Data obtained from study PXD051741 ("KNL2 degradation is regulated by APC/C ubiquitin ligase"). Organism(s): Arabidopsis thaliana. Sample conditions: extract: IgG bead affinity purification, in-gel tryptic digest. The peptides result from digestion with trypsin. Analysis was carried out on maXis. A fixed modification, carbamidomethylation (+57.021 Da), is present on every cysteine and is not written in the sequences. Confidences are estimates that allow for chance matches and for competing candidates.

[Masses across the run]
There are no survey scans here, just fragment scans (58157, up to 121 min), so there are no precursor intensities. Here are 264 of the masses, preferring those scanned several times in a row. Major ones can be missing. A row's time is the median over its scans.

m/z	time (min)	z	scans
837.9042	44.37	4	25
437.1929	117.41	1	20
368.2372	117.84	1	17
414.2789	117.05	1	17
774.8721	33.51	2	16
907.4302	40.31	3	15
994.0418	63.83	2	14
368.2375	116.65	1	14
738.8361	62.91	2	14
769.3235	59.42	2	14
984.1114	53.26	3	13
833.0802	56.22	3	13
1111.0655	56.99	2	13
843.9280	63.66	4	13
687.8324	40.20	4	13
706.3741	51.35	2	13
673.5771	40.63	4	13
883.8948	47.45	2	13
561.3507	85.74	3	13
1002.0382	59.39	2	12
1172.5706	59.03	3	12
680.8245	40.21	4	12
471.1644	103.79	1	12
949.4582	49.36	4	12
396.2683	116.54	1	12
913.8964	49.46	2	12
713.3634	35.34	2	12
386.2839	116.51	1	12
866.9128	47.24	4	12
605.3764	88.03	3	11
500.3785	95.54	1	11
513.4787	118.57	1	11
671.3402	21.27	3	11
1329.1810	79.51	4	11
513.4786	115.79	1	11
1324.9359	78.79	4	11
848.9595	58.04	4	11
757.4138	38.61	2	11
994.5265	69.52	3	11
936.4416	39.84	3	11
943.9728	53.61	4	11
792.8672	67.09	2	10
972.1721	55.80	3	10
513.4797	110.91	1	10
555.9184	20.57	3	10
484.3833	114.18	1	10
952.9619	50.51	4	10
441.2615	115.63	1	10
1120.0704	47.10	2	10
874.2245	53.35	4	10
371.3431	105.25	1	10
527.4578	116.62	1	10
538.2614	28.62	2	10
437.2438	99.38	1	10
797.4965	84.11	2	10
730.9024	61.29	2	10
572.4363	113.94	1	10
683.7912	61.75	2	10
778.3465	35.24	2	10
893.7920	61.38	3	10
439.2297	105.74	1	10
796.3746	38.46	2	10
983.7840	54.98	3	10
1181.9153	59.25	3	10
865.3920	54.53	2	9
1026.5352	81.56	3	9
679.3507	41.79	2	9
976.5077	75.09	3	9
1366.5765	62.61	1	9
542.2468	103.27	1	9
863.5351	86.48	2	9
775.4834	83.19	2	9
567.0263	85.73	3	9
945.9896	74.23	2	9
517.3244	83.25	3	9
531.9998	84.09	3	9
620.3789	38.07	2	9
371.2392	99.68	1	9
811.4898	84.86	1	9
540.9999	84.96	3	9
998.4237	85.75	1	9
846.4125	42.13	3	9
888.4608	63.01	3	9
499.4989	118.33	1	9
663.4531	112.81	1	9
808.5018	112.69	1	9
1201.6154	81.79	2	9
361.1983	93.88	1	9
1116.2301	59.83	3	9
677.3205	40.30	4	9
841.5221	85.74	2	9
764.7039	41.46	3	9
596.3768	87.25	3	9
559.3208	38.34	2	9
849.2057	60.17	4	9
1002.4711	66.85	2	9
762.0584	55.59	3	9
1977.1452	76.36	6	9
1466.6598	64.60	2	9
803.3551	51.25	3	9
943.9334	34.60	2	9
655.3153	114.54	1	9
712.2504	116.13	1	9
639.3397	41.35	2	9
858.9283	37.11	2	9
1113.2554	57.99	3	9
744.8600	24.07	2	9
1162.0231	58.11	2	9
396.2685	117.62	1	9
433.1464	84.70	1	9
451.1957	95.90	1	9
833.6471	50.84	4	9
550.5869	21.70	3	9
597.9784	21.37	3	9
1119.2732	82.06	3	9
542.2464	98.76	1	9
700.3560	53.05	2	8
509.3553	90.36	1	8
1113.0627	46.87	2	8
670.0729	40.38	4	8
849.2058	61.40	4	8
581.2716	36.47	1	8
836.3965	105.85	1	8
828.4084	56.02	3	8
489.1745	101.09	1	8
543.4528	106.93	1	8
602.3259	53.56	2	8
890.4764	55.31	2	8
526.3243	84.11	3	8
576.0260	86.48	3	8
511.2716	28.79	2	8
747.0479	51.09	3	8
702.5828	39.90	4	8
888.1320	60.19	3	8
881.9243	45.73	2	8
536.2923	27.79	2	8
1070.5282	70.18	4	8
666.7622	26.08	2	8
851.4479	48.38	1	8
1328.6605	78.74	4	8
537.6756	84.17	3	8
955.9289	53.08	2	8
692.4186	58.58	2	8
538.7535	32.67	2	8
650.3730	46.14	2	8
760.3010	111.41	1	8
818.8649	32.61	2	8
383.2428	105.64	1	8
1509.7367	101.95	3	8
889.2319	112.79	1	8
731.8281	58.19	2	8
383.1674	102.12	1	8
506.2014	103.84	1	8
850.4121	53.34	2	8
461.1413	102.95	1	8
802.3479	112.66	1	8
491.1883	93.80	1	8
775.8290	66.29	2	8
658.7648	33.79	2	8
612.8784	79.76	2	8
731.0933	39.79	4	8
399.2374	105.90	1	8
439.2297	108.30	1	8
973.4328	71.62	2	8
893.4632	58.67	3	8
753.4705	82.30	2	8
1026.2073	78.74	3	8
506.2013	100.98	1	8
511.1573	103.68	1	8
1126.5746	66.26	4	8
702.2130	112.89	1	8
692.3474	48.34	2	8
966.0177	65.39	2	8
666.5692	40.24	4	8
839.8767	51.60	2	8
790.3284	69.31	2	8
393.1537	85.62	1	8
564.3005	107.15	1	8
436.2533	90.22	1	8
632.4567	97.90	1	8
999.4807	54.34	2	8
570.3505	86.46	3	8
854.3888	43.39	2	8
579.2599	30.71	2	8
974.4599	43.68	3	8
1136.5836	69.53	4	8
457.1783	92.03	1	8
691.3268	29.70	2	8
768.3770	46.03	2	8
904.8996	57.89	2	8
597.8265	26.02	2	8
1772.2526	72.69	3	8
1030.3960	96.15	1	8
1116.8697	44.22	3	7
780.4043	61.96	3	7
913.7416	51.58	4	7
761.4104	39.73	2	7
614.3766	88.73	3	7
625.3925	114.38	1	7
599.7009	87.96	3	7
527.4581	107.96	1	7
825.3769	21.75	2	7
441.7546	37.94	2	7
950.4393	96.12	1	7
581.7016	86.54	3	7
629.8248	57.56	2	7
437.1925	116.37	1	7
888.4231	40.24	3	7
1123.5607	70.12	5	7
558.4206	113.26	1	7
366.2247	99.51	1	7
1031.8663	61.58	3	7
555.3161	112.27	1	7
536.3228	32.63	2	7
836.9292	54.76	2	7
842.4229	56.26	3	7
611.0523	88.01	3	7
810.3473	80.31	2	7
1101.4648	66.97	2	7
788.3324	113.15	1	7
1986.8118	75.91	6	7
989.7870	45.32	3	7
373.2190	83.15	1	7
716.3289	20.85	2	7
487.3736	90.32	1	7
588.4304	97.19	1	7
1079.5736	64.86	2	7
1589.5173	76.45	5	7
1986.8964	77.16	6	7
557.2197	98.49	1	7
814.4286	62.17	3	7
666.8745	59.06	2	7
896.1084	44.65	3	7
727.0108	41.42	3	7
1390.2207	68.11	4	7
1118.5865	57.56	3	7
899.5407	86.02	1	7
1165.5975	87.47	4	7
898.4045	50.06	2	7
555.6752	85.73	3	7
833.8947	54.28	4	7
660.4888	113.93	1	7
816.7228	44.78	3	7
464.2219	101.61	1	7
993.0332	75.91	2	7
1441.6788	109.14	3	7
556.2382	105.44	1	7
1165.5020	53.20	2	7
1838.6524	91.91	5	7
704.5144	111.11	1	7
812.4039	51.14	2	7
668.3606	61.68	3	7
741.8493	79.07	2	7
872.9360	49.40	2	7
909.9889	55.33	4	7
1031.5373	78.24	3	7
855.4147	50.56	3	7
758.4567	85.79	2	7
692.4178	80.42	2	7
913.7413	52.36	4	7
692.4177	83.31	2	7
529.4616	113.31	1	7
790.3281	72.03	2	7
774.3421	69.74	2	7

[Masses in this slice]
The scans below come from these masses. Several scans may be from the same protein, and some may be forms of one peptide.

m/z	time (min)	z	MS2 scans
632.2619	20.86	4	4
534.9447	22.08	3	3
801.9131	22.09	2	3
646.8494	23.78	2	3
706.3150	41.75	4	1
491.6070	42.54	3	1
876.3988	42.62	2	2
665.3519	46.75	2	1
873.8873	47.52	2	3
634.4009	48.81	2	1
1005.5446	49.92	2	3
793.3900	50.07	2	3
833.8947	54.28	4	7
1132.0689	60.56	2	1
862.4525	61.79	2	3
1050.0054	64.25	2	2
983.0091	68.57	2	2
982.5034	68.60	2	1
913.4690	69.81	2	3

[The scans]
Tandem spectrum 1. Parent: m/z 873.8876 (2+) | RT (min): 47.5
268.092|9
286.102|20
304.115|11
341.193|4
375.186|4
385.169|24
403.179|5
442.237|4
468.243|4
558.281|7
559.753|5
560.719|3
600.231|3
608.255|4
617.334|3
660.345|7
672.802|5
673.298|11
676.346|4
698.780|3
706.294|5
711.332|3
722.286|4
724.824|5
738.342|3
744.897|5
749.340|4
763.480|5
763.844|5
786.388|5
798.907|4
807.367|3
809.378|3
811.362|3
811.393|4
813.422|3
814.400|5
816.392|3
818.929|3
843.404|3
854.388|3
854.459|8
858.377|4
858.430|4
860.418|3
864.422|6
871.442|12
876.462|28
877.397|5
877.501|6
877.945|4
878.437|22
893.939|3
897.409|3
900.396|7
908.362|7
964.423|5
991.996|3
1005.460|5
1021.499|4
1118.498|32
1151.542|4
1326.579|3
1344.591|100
Ions assigned: 722.286 [y(6)], 908.362 [y(7)], 1118.498 [y(9)], 559.753 [y(9)++], 1344.591 [y(11)], 672.802 [y(11)++], 304.115 [b(3)], 403.179 [b(4)], 1326.579 [y(11)-H2O], 807.367 [y(14)-H2O++], 286.102 [b(3)-H2O], 385.169 [b(4)-H2O], 375.186 [a(4)], 738.342 [PEPIWD internal]
Proposed peptides:
- DTSVPEPIWDDEDTK - very likely
Source protein: Regulator of nonsense transcripts UPF2 (UPF2, F4IUX6)

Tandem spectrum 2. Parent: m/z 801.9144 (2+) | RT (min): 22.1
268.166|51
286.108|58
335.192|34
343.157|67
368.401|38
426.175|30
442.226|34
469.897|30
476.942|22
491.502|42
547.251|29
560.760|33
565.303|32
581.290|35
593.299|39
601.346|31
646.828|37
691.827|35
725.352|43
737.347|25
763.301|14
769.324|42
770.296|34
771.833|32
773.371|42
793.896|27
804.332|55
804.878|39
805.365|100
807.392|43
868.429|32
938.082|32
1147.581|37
Ions assigned: 1147.581 [y(11)], 343.157 [b(3)], 593.299 [b(5)], 737.347 [b(7)]
Proposed peptides:
- DQVLHSGEGPIHSVK - very likely
Source protein: Vacuolar protein sorting-associated protein 41 homolog (VPS41, P93043)

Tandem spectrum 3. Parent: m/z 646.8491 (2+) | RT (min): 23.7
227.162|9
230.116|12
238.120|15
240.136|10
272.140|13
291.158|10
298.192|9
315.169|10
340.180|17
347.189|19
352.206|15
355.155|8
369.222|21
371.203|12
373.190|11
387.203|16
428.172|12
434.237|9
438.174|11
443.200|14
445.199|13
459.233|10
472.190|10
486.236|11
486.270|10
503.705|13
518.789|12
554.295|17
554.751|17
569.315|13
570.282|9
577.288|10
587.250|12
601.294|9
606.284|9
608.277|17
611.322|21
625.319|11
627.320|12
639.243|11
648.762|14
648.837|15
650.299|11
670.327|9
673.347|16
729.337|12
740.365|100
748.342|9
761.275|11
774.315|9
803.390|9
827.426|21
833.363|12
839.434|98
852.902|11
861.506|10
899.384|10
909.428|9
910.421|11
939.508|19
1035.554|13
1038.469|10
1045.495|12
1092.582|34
Ions assigned: 369.222 [y(3)], 611.322 [y(5)], 740.365 [y(6)], 839.434 [y(7)], 1035.554 [y(9)], 1092.582 [y(10)], 240.136 [b(3)-H2O]
Proposed peptides:
- VTGPVVENQPPR - near certain
Source protein: Phytochrome A (PHYA, P14712)

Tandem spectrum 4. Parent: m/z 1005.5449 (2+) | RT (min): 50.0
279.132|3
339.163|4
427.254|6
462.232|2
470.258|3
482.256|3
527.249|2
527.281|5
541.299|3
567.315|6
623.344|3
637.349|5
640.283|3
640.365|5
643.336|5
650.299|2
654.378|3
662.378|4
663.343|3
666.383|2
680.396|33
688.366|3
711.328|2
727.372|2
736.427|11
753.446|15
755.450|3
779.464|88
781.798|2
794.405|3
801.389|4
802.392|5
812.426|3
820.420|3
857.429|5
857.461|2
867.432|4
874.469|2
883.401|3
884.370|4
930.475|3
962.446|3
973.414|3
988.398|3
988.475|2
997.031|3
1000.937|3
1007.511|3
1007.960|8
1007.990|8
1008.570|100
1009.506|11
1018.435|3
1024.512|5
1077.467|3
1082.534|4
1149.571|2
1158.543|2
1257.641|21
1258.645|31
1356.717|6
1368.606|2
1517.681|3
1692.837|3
Ions assigned: 1257.641 [y(13)], 1356.717 [y(14)], 427.254 [b(4)], 541.299 [b(5)], 654.378 [b(6)], 753.446 [b(7)], 643.336 [y(6)-NH3], 637.349 [b(6)-NH3], 736.427 [b(7)-NH3], 997.031 [parent-NH3++], 1258.645 [y(13) iso1]
Proposed peptides:
- LIAENLVPDGGISAAQVTNK - toss-up
Source protein: Timeless family protein (ATIM, A0A1P8B9S9), if the peptide is right

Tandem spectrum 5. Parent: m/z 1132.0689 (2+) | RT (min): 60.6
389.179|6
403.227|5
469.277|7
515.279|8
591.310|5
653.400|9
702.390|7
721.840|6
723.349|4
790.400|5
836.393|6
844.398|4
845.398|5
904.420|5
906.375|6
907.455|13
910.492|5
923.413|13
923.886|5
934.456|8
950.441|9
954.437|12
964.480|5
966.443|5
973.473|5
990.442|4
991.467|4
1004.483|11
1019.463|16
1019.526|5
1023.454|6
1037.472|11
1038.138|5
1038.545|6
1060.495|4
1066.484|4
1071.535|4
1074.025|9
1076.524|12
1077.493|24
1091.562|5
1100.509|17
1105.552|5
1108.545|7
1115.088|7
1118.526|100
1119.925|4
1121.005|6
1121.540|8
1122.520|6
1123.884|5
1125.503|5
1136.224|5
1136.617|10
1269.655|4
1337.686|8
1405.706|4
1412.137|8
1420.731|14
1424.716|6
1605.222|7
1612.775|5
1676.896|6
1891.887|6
Ions assigned: no assignments
Proposed peptides: no reliable match

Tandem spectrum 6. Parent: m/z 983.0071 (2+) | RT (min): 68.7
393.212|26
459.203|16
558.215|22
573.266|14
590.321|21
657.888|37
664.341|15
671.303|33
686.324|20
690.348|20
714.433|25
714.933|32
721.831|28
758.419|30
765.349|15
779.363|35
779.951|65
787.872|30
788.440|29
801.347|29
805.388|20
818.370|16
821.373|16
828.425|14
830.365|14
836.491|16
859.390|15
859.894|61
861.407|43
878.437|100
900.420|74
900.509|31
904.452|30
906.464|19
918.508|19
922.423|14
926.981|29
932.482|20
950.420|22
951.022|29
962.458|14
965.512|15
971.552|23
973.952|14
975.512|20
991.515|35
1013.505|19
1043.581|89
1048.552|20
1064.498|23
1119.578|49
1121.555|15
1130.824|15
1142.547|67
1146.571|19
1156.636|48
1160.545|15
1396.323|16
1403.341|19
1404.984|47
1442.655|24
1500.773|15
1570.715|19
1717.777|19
Ions assigned: 900.509 [y(7)], 971.552 [y(8)], 1156.636 [y(10)], 922.423 [b(8)], 1064.498 [b(10)], 1160.545 [b(11)-NH3]
Proposed peptides:
- YSTIDEVNAAILQLEER via the M+1 peak - long shot
Source protein: Regulator of nonsense transcripts UPF2 (UPF2, F4IUX6), if the peptide is right

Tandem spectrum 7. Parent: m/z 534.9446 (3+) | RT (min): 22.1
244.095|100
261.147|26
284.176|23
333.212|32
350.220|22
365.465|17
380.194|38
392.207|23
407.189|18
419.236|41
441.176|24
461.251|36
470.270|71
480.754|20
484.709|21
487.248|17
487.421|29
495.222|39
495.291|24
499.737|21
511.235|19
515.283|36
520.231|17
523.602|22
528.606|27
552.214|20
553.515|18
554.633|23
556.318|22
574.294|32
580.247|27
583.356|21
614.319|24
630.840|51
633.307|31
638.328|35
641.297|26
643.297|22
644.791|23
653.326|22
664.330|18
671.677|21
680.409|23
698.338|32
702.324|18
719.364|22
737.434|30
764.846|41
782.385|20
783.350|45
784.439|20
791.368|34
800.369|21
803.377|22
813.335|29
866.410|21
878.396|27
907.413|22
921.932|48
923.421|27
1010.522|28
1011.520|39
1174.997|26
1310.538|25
Ions assigned: 333.212 [y(3)], 470.270 [y(4)], 583.356 [y(5)], 680.409 [y(6)], 737.434 [y(7)], 1010.522 [y(10)], 574.294 [y(11)++], 630.840 [y(12)++], 244.095 [b(2)], 866.410 [b(8)], 923.421 [b(9)], 350.220 [VLH internal]
Proposed peptides:
- DQVLHSGEGPIHSVK - near certain
Source protein: Vacuolar protein sorting-associated protein 41 homolog (VPS41, P93043)

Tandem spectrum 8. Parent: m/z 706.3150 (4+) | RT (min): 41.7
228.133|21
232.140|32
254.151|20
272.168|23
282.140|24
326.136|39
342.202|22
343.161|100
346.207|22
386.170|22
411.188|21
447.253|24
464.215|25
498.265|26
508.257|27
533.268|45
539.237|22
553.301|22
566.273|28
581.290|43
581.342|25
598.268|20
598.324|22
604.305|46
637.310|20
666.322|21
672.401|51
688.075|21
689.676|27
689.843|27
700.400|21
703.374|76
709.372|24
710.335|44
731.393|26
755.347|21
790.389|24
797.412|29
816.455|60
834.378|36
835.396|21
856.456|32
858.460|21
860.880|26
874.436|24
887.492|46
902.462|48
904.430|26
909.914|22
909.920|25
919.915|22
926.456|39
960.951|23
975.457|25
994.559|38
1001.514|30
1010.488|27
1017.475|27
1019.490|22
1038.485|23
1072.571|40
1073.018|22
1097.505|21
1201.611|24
Ions assigned: 346.207 [y(3)], 703.374 [y(6)], 816.455 [y(7)], 1072.571 [y(10)], 1201.611 [y(11)], 919.915 [y(16)++], 447.253 [b(4)]
Proposed peptides:
- IVSFTM[+15.9949]DSSFMEDDEGAQLLEDAQK - toss-up
- IVSFTMDSSFM[+15.9949]EDDEGAQLLEDAQK - toss-up
Localization is not certain.
Source protein: Ubiquitin carboxyl-terminal hydrolase-related protein (At5g61940, A0A1P8BG67)

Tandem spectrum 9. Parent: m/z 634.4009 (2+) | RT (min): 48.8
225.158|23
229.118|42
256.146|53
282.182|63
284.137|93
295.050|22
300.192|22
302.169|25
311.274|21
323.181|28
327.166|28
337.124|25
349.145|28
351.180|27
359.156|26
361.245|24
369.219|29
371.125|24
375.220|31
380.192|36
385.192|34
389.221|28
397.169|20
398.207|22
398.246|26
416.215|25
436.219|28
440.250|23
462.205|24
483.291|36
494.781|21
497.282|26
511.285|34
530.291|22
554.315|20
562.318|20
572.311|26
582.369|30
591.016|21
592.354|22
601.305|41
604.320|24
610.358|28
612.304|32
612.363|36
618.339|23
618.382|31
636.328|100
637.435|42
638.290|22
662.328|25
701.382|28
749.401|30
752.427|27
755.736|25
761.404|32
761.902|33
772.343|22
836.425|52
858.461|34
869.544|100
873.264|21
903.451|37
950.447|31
Ions assigned: 869.544 [y(9)], 300.192 [b(3)], 282.182 [b(3)-H2O]
Proposed peptides:
- VTVVPSAAALVIK - toss-up
Source protein: Large ribosomal subunit protein uL11z (RPL12A, P50883) (or a close relative), if the peptide is right

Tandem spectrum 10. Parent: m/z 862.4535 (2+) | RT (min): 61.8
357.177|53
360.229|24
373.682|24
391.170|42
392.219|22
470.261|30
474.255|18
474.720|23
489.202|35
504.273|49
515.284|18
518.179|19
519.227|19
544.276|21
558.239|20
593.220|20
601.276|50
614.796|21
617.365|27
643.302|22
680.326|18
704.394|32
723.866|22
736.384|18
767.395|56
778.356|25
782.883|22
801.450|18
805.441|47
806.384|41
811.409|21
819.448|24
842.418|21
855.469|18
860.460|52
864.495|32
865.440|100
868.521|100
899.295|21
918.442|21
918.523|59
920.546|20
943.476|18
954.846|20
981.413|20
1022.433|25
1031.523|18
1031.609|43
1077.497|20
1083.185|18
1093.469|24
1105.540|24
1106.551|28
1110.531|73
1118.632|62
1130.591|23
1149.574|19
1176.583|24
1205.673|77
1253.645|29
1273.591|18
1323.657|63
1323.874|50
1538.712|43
Ions assigned: 504.273 [y(5)], 617.365 [y(6)], 704.394 [y(7)], 805.441 [y(8)], 918.523 [y(9)], 1031.609 [y(10)], 1118.632 [y(11)], 1205.673 [y(12)], 391.170 [b(3)], 519.227 [b(4)], 806.384 [b(7)]
Proposed peptides:
- GWFQSSLLTSIATQGK - near certain
Source protein: Isoleucine--tRNA ligase, chloroplastic/mitochondrial (OVA2, Q8RXK8)

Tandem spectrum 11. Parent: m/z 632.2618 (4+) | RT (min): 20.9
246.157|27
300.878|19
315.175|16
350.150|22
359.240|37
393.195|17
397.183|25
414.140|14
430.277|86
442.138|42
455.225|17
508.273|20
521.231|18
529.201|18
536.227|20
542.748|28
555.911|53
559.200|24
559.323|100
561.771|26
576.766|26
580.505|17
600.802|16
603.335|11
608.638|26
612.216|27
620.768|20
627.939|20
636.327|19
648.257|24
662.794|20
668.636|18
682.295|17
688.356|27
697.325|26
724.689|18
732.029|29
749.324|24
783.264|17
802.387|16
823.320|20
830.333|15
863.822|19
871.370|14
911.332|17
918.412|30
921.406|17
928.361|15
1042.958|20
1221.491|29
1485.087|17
Ions assigned: 246.157 [y(2)], 359.240 [y(3)], 430.277 [y(4)], 559.323 [y(5)], 688.356 [y(6)], 918.412 [y(8)], 1042.958 [y(18)++], 442.138 [b(3)], 783.264 [b(6)], 612.216 [b(10)++], 393.195 [y(7)-H2O++], 921.406 [y(16)-NH3++], 911.332 [b(15)-NH3++], 414.140 [a(3)]
Proposed peptides:
- [+42.0106]-M[+15.9949]DHPEDESHSEKQDDEEALAR - very likely
Source protein: Regulator of nonsense transcripts UPF2 (UPF2, F4IUX6)

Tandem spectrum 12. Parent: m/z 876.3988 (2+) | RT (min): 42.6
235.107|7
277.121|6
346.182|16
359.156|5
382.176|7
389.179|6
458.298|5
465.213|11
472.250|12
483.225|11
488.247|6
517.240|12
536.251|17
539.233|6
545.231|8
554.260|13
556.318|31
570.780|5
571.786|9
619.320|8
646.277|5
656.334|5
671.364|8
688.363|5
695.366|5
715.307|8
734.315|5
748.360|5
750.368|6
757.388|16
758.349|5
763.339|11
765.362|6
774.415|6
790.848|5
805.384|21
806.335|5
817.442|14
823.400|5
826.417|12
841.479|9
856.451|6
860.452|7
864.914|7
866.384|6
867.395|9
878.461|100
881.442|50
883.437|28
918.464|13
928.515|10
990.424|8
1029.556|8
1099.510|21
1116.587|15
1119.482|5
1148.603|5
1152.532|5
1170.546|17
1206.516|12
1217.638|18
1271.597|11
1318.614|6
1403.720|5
Ions assigned: 472.250 [y(4)], 619.320 [y(5)], 748.360 [y(6)], 805.384 [y(7)], 918.464 [y(8)], 1318.614 [y(12)], 867.395 [parent-H2O++]
Proposed peptides:
- TANM[+15.9949]EDGVLGEFPAER - very likely
Source protein: LOW protein: zinc finger CCCH domain protein (MYN8.5, Q9LV05)

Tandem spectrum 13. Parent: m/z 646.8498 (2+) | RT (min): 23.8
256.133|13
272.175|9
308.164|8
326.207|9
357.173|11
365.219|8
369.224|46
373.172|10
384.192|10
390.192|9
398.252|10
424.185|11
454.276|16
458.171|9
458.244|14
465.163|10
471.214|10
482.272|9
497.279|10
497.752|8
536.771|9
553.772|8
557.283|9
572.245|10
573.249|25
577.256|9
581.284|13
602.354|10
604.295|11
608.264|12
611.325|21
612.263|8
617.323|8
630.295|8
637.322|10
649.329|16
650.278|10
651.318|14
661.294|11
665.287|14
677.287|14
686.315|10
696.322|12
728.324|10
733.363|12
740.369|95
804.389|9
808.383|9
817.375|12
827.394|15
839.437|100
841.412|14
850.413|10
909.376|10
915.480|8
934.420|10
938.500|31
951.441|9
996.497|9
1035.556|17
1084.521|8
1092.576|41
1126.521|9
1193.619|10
The same precursor as scan 3 and at about the same time. Recurring here: scan 3's y(3), y(5), y(6), y(7), y(9) and y(10).
Ions assigned: 272.175 [y(2)], 369.224 [y(3)], 497.279 [y(4)], 611.325 [y(5)], 740.369 [y(6)], 839.437 [y(7)], 938.500 [y(8)], 1035.556 [y(9)], 1092.576 [y(10)], 1193.619 [y(11)]
Proposed peptides:
- VTGPVVENQPPR - near certain
Source protein: Phytochrome A (PHYA, P14712)

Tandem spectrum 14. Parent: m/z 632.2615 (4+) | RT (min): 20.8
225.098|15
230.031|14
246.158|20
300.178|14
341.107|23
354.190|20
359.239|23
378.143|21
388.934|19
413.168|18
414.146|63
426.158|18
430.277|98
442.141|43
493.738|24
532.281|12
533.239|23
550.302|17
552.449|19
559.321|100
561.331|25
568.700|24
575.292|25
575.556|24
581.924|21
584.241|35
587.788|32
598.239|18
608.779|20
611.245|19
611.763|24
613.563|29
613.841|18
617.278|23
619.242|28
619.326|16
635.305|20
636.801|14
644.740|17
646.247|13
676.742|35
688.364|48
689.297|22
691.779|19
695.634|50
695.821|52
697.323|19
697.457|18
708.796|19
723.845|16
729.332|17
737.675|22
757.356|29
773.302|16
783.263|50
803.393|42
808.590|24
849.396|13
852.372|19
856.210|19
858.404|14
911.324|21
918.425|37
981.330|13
The same precursor as scan 11 and at about the same time. Shared peaks include that scan's b(3), b(6), y(2), y(3), y(4), y(5), y(6) and y(8).
Ions assigned: 246.158 [y(2)], 359.239 [y(3)], 430.277 [y(4)], 559.321 [y(5)], 688.364 [y(6)], 803.393 [y(7)], 918.425 [y(8)], 587.788 [y(10)++], 695.821 [y(12)++], 581.924 [y(15)+++], 695.634 [y(18)+++], 442.141 [b(3)], 783.263 [b(6)], 568.700 [b(9)++], 676.742 [b(11)++], 613.563 [b(15)+++], 378.143 [b(3)-CH4SO], 981.330 [b(8)-H2O], 911.324 [b(15)-NH3++], 414.146 [a(3)], 225.098 [SH internal]
Proposed peptides:
- [+42.0106]-M[+15.9949]DHPEDESHSEKQDDEEALAR - near certain
Source protein: Regulator of nonsense transcripts UPF2 (UPF2, F4IUX6)

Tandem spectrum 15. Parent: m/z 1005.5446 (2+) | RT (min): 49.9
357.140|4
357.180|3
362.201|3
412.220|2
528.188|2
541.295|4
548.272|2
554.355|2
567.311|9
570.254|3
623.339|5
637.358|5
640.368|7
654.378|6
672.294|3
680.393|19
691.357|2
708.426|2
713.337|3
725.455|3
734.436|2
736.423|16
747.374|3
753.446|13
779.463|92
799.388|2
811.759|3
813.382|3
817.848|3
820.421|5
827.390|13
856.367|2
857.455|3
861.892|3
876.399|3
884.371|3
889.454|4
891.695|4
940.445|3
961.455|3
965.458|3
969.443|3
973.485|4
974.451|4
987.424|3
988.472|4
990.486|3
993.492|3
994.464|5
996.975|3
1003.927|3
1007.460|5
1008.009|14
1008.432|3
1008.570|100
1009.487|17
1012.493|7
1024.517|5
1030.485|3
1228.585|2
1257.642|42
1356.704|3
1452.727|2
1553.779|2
Ions assigned: 362.201 [y(3)], 1257.642 [y(13)], 1356.704 [y(14)], 541.295 [b(5)], 654.378 [b(6)], 753.446 [b(7)], 637.358 [b(6)-NH3], 736.423 [b(7)-NH3], 725.455 [a(7)]
Proposed peptides:
- LIAENLVPDGGISAAQVTNK - toss-up
Source protein: Timeless family protein (ATIM, A0A1P8B9S9), if the peptide is right

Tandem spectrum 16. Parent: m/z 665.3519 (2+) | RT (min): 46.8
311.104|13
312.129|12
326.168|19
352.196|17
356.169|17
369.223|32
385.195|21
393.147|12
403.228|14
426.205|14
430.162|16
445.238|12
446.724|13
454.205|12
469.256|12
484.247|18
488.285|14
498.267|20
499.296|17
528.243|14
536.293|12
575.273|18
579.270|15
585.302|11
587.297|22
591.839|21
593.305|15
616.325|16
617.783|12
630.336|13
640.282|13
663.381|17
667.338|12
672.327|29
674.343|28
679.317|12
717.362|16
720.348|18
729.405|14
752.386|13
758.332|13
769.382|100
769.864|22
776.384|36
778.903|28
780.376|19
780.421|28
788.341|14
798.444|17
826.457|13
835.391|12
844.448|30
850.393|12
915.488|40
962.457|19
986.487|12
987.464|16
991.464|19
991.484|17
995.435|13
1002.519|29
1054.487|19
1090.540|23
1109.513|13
Ions assigned: 488.285 [y(4)], 674.343 [y(6)], 844.448 [y(8)], 915.488 [y(9)], 1002.519 [y(10)], 585.302 [y(5)-H2O]
Proposed peptides:
- LDVSAGLADAELR - very likely
Source protein: LOW protein: zinc finger CCCH domain protein (MYN8.5, Q9LV05)

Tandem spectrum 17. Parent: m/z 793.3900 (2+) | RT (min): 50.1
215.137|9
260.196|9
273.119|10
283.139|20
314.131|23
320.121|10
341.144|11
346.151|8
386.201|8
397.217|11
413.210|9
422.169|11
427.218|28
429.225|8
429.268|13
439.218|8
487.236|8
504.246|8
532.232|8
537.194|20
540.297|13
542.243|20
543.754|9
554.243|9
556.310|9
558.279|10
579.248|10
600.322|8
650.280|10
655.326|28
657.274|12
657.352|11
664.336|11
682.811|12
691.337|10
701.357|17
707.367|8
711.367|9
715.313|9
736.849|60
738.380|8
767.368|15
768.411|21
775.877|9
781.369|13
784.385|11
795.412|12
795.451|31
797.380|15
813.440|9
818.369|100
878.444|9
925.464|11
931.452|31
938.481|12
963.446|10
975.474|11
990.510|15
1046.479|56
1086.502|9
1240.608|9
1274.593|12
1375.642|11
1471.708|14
Ions assigned: 422.169 [y(3)], 537.194 [y(4)], 650.280 [y(5)], 818.369 [y(7)], 931.452 [y(8)], 1046.479 [y(9)], 1274.593 [y(11)], 1375.642 [y(12)], 736.849 [y(13)++], 427.218 [b(4)], 540.297 [b(5)], 655.326 [b(6)], 768.411 [b(7)], 784.385 [parent-H2O++], 314.131 [PTD internal], 542.243 [PTDID internal]
Proposed peptides:
- IPTDIDLPAIDCDK - near certain
Source protein: Protein transport protein SEC24 B (SEC24B, Q9M291)

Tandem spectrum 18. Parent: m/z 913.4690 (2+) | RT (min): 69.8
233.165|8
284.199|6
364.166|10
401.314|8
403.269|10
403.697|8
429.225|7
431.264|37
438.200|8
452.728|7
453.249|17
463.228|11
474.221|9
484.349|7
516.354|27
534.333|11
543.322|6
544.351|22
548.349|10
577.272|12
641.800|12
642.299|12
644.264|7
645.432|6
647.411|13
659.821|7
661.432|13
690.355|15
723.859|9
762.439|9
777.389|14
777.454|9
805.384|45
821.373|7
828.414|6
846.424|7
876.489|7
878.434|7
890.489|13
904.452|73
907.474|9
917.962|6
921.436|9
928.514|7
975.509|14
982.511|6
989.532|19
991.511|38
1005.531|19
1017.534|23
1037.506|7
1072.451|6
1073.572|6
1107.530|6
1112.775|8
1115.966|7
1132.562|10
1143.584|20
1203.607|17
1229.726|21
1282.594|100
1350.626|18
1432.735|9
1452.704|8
Ions assigned: 1072.451 [y(9)], 1282.594 [y(11)], 641.800 [y(11)++], 1452.704 [y(13)], 431.264 [b(4)], 544.351 [b(5)], 233.165 [a(2)], 403.269 [a(4)], 516.354 [a(5)], 904.452 [parent-H2O++], 284.199 [LGL internal], 642.299 [y(11)++ iso1]
Proposed peptides:
- IFLGLPISGQDEDFFK - very likely
Source protein: Regulator of nonsense transcripts UPF2 (UPF2, F4IUX6)

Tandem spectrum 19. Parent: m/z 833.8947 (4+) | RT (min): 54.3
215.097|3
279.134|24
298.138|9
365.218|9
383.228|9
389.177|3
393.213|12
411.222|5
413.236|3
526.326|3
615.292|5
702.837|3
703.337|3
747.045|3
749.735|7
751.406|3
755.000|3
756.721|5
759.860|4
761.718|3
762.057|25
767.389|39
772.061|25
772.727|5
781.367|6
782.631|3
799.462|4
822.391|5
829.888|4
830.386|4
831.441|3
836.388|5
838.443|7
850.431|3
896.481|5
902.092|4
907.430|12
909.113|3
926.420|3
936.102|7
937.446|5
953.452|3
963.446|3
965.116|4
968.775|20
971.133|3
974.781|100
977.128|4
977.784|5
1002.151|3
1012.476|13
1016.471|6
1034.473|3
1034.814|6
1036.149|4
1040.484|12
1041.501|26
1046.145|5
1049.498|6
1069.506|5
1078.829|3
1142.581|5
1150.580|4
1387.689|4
Ions assigned: no assignments
Proposed peptides: not identified

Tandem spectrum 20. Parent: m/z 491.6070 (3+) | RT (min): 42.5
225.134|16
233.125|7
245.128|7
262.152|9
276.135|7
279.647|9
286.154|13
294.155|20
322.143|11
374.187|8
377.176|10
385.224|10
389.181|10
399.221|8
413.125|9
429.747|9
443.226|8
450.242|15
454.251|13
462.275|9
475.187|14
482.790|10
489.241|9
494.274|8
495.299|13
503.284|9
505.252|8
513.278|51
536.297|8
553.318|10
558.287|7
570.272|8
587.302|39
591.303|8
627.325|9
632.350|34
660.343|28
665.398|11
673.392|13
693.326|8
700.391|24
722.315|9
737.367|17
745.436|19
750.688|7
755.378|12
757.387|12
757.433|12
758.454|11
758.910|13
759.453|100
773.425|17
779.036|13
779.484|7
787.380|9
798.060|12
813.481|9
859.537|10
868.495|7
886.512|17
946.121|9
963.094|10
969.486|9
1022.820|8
Ions assigned: 450.242 [y(3)], 587.302 [y(4)], 294.155 [y(4)++], 700.391 [y(5)], 813.481 [y(6)], 385.224 [b(3)], 513.278 [b(4)], 660.343 [b(5)], 773.425 [b(6)], 886.512 [b(7)], 286.154 [y(2)-NH3], 570.272 [y(4)-NH3], 536.297 [y(8)-NH3++], 868.495 [b(7)-H2O], 503.284 [b(8)-H2O++], 632.350 [a(5)], 745.436 [a(6)]
Proposed peptides:
- RLDQFLIHFQR - near certain
Source protein: Regulator of nonsense transcripts UPF2 (UPF2, F4IUX6)

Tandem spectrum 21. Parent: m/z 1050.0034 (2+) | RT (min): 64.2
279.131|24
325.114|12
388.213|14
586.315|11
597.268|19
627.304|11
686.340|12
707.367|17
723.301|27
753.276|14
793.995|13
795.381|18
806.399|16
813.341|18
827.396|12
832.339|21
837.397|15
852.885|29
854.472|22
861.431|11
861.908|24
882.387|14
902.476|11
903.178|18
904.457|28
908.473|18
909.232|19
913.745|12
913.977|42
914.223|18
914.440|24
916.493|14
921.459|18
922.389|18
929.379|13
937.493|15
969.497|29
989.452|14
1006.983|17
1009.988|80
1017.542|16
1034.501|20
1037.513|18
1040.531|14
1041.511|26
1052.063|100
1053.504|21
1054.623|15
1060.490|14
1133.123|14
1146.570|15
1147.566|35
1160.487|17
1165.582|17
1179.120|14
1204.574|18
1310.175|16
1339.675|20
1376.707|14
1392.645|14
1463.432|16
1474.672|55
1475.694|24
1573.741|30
Ions assigned: 854.472 [y(7)], 969.497 [y(8)], 1040.531 [y(9)], 1339.675 [y(12)], 597.268 [b(5)], 929.379 [b(8)-NH3], 1041.511 [parent-NH3++]
Proposed peptides:
- AFNTYYDALADLLQSEHK - very likely
Source protein: Regulator of nonsense transcripts UPF2 (UPF2, F4IUX6)

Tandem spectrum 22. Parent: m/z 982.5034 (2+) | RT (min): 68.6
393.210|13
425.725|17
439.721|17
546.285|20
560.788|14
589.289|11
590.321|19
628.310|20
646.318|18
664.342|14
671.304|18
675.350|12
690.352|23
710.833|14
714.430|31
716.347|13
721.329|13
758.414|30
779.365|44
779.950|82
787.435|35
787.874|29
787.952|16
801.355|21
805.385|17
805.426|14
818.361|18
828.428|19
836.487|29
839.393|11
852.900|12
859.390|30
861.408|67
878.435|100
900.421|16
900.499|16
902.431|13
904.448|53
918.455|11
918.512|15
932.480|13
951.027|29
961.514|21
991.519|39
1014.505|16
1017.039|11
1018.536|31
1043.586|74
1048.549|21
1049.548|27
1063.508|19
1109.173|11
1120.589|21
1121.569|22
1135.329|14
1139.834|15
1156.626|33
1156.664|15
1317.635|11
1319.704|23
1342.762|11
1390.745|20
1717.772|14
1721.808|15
Ions assigned: 546.285 [y(4)], 787.435 [y(6)], 900.499 [y(7)], 1156.626 [y(10)]
Proposed peptides:
- YSTIDEVNAAILQLEER - very likely
Source protein: Regulator of nonsense transcripts UPF2 (UPF2, F4IUX6)
Looks chimeric with: TVTCIASLASSLSDDLLAK (2+), giving 646.318 [b(6)], 961.514 [y(9)], 1048.549 [y(10)], 1319.704 [y(13)], 1390.745 [y(14)]

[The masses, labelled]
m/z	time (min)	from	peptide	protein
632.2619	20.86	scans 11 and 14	[+42.0106]-M[+15.9949]DHPEDESHSEKQDDEEALAR	UPF2
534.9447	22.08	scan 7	DQVLHSGEGPIHSVK	VPS41
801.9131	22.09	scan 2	DQVLHSGEGPIHSVK	VPS41
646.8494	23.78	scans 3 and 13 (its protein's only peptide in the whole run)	VTGPVVENQPPR	PHYA (rests on one peptide)
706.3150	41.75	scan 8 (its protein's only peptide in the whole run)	IVSFTM[+15.9949]DSSFMEDDEGAQLLEDAQK (site uncertain)	Ubiquitin carboxyl-terminal hydrolase-related protein (A0A1P8BG67) (rests on one peptide)
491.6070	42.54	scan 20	RLDQFLIHFQR	UPF2
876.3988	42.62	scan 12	TANM[+15.9949]EDGVLGEFPAER	MYN8.5
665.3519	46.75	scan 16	LDVSAGLADAELR	MYN8.5
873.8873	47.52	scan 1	DTSVPEPIWDDEDTK	UPF2
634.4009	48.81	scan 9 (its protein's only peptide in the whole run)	VTVVPSAAALVIK (uncertain)	RPL12A (or a close relative), if the peptide is right (rests on one peptide)
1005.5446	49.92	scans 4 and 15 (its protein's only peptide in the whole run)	LIAENLVPDGGISAAQVTNK (uncertain)	ATIM, if the peptide is right (rests on one peptide)
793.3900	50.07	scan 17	IPTDIDLPAIDCDK	SEC24B
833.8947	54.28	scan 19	no label	-
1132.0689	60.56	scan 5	no label	-
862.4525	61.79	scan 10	GWFQSSLLTSIATQGK	OVA2
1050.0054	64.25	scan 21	AFNTYYDALADLLQSEHK	UPF2
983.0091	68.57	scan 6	YSTIDEVNAAILQLEER via the M+1 peak (only a guess)	UPF2, if the peptide is right
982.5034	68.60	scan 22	YSTIDEVNAAILQLEER	UPF2
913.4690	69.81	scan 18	IFLGLPISGQDEDFFK	UPF2

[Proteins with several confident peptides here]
- Scans 1, 11, 14, 18, 20, 21 and 22: 6 peptides of Regulator of nonsense transcripts UPF2 (UPF2, F4IUX6). These scans cover residues 1-21, 214-229, 244-261, 338-352, 836-846 and 876-892 of its 1181 residues. Scan 6 may belong here too.
- Scans 12 and 16: 2 peptides of LOW protein: zinc finger CCCH domain protein (MYN8.5, Q9LV05). These scans cover residues 502-517 and 861-873 of its 1181 residues.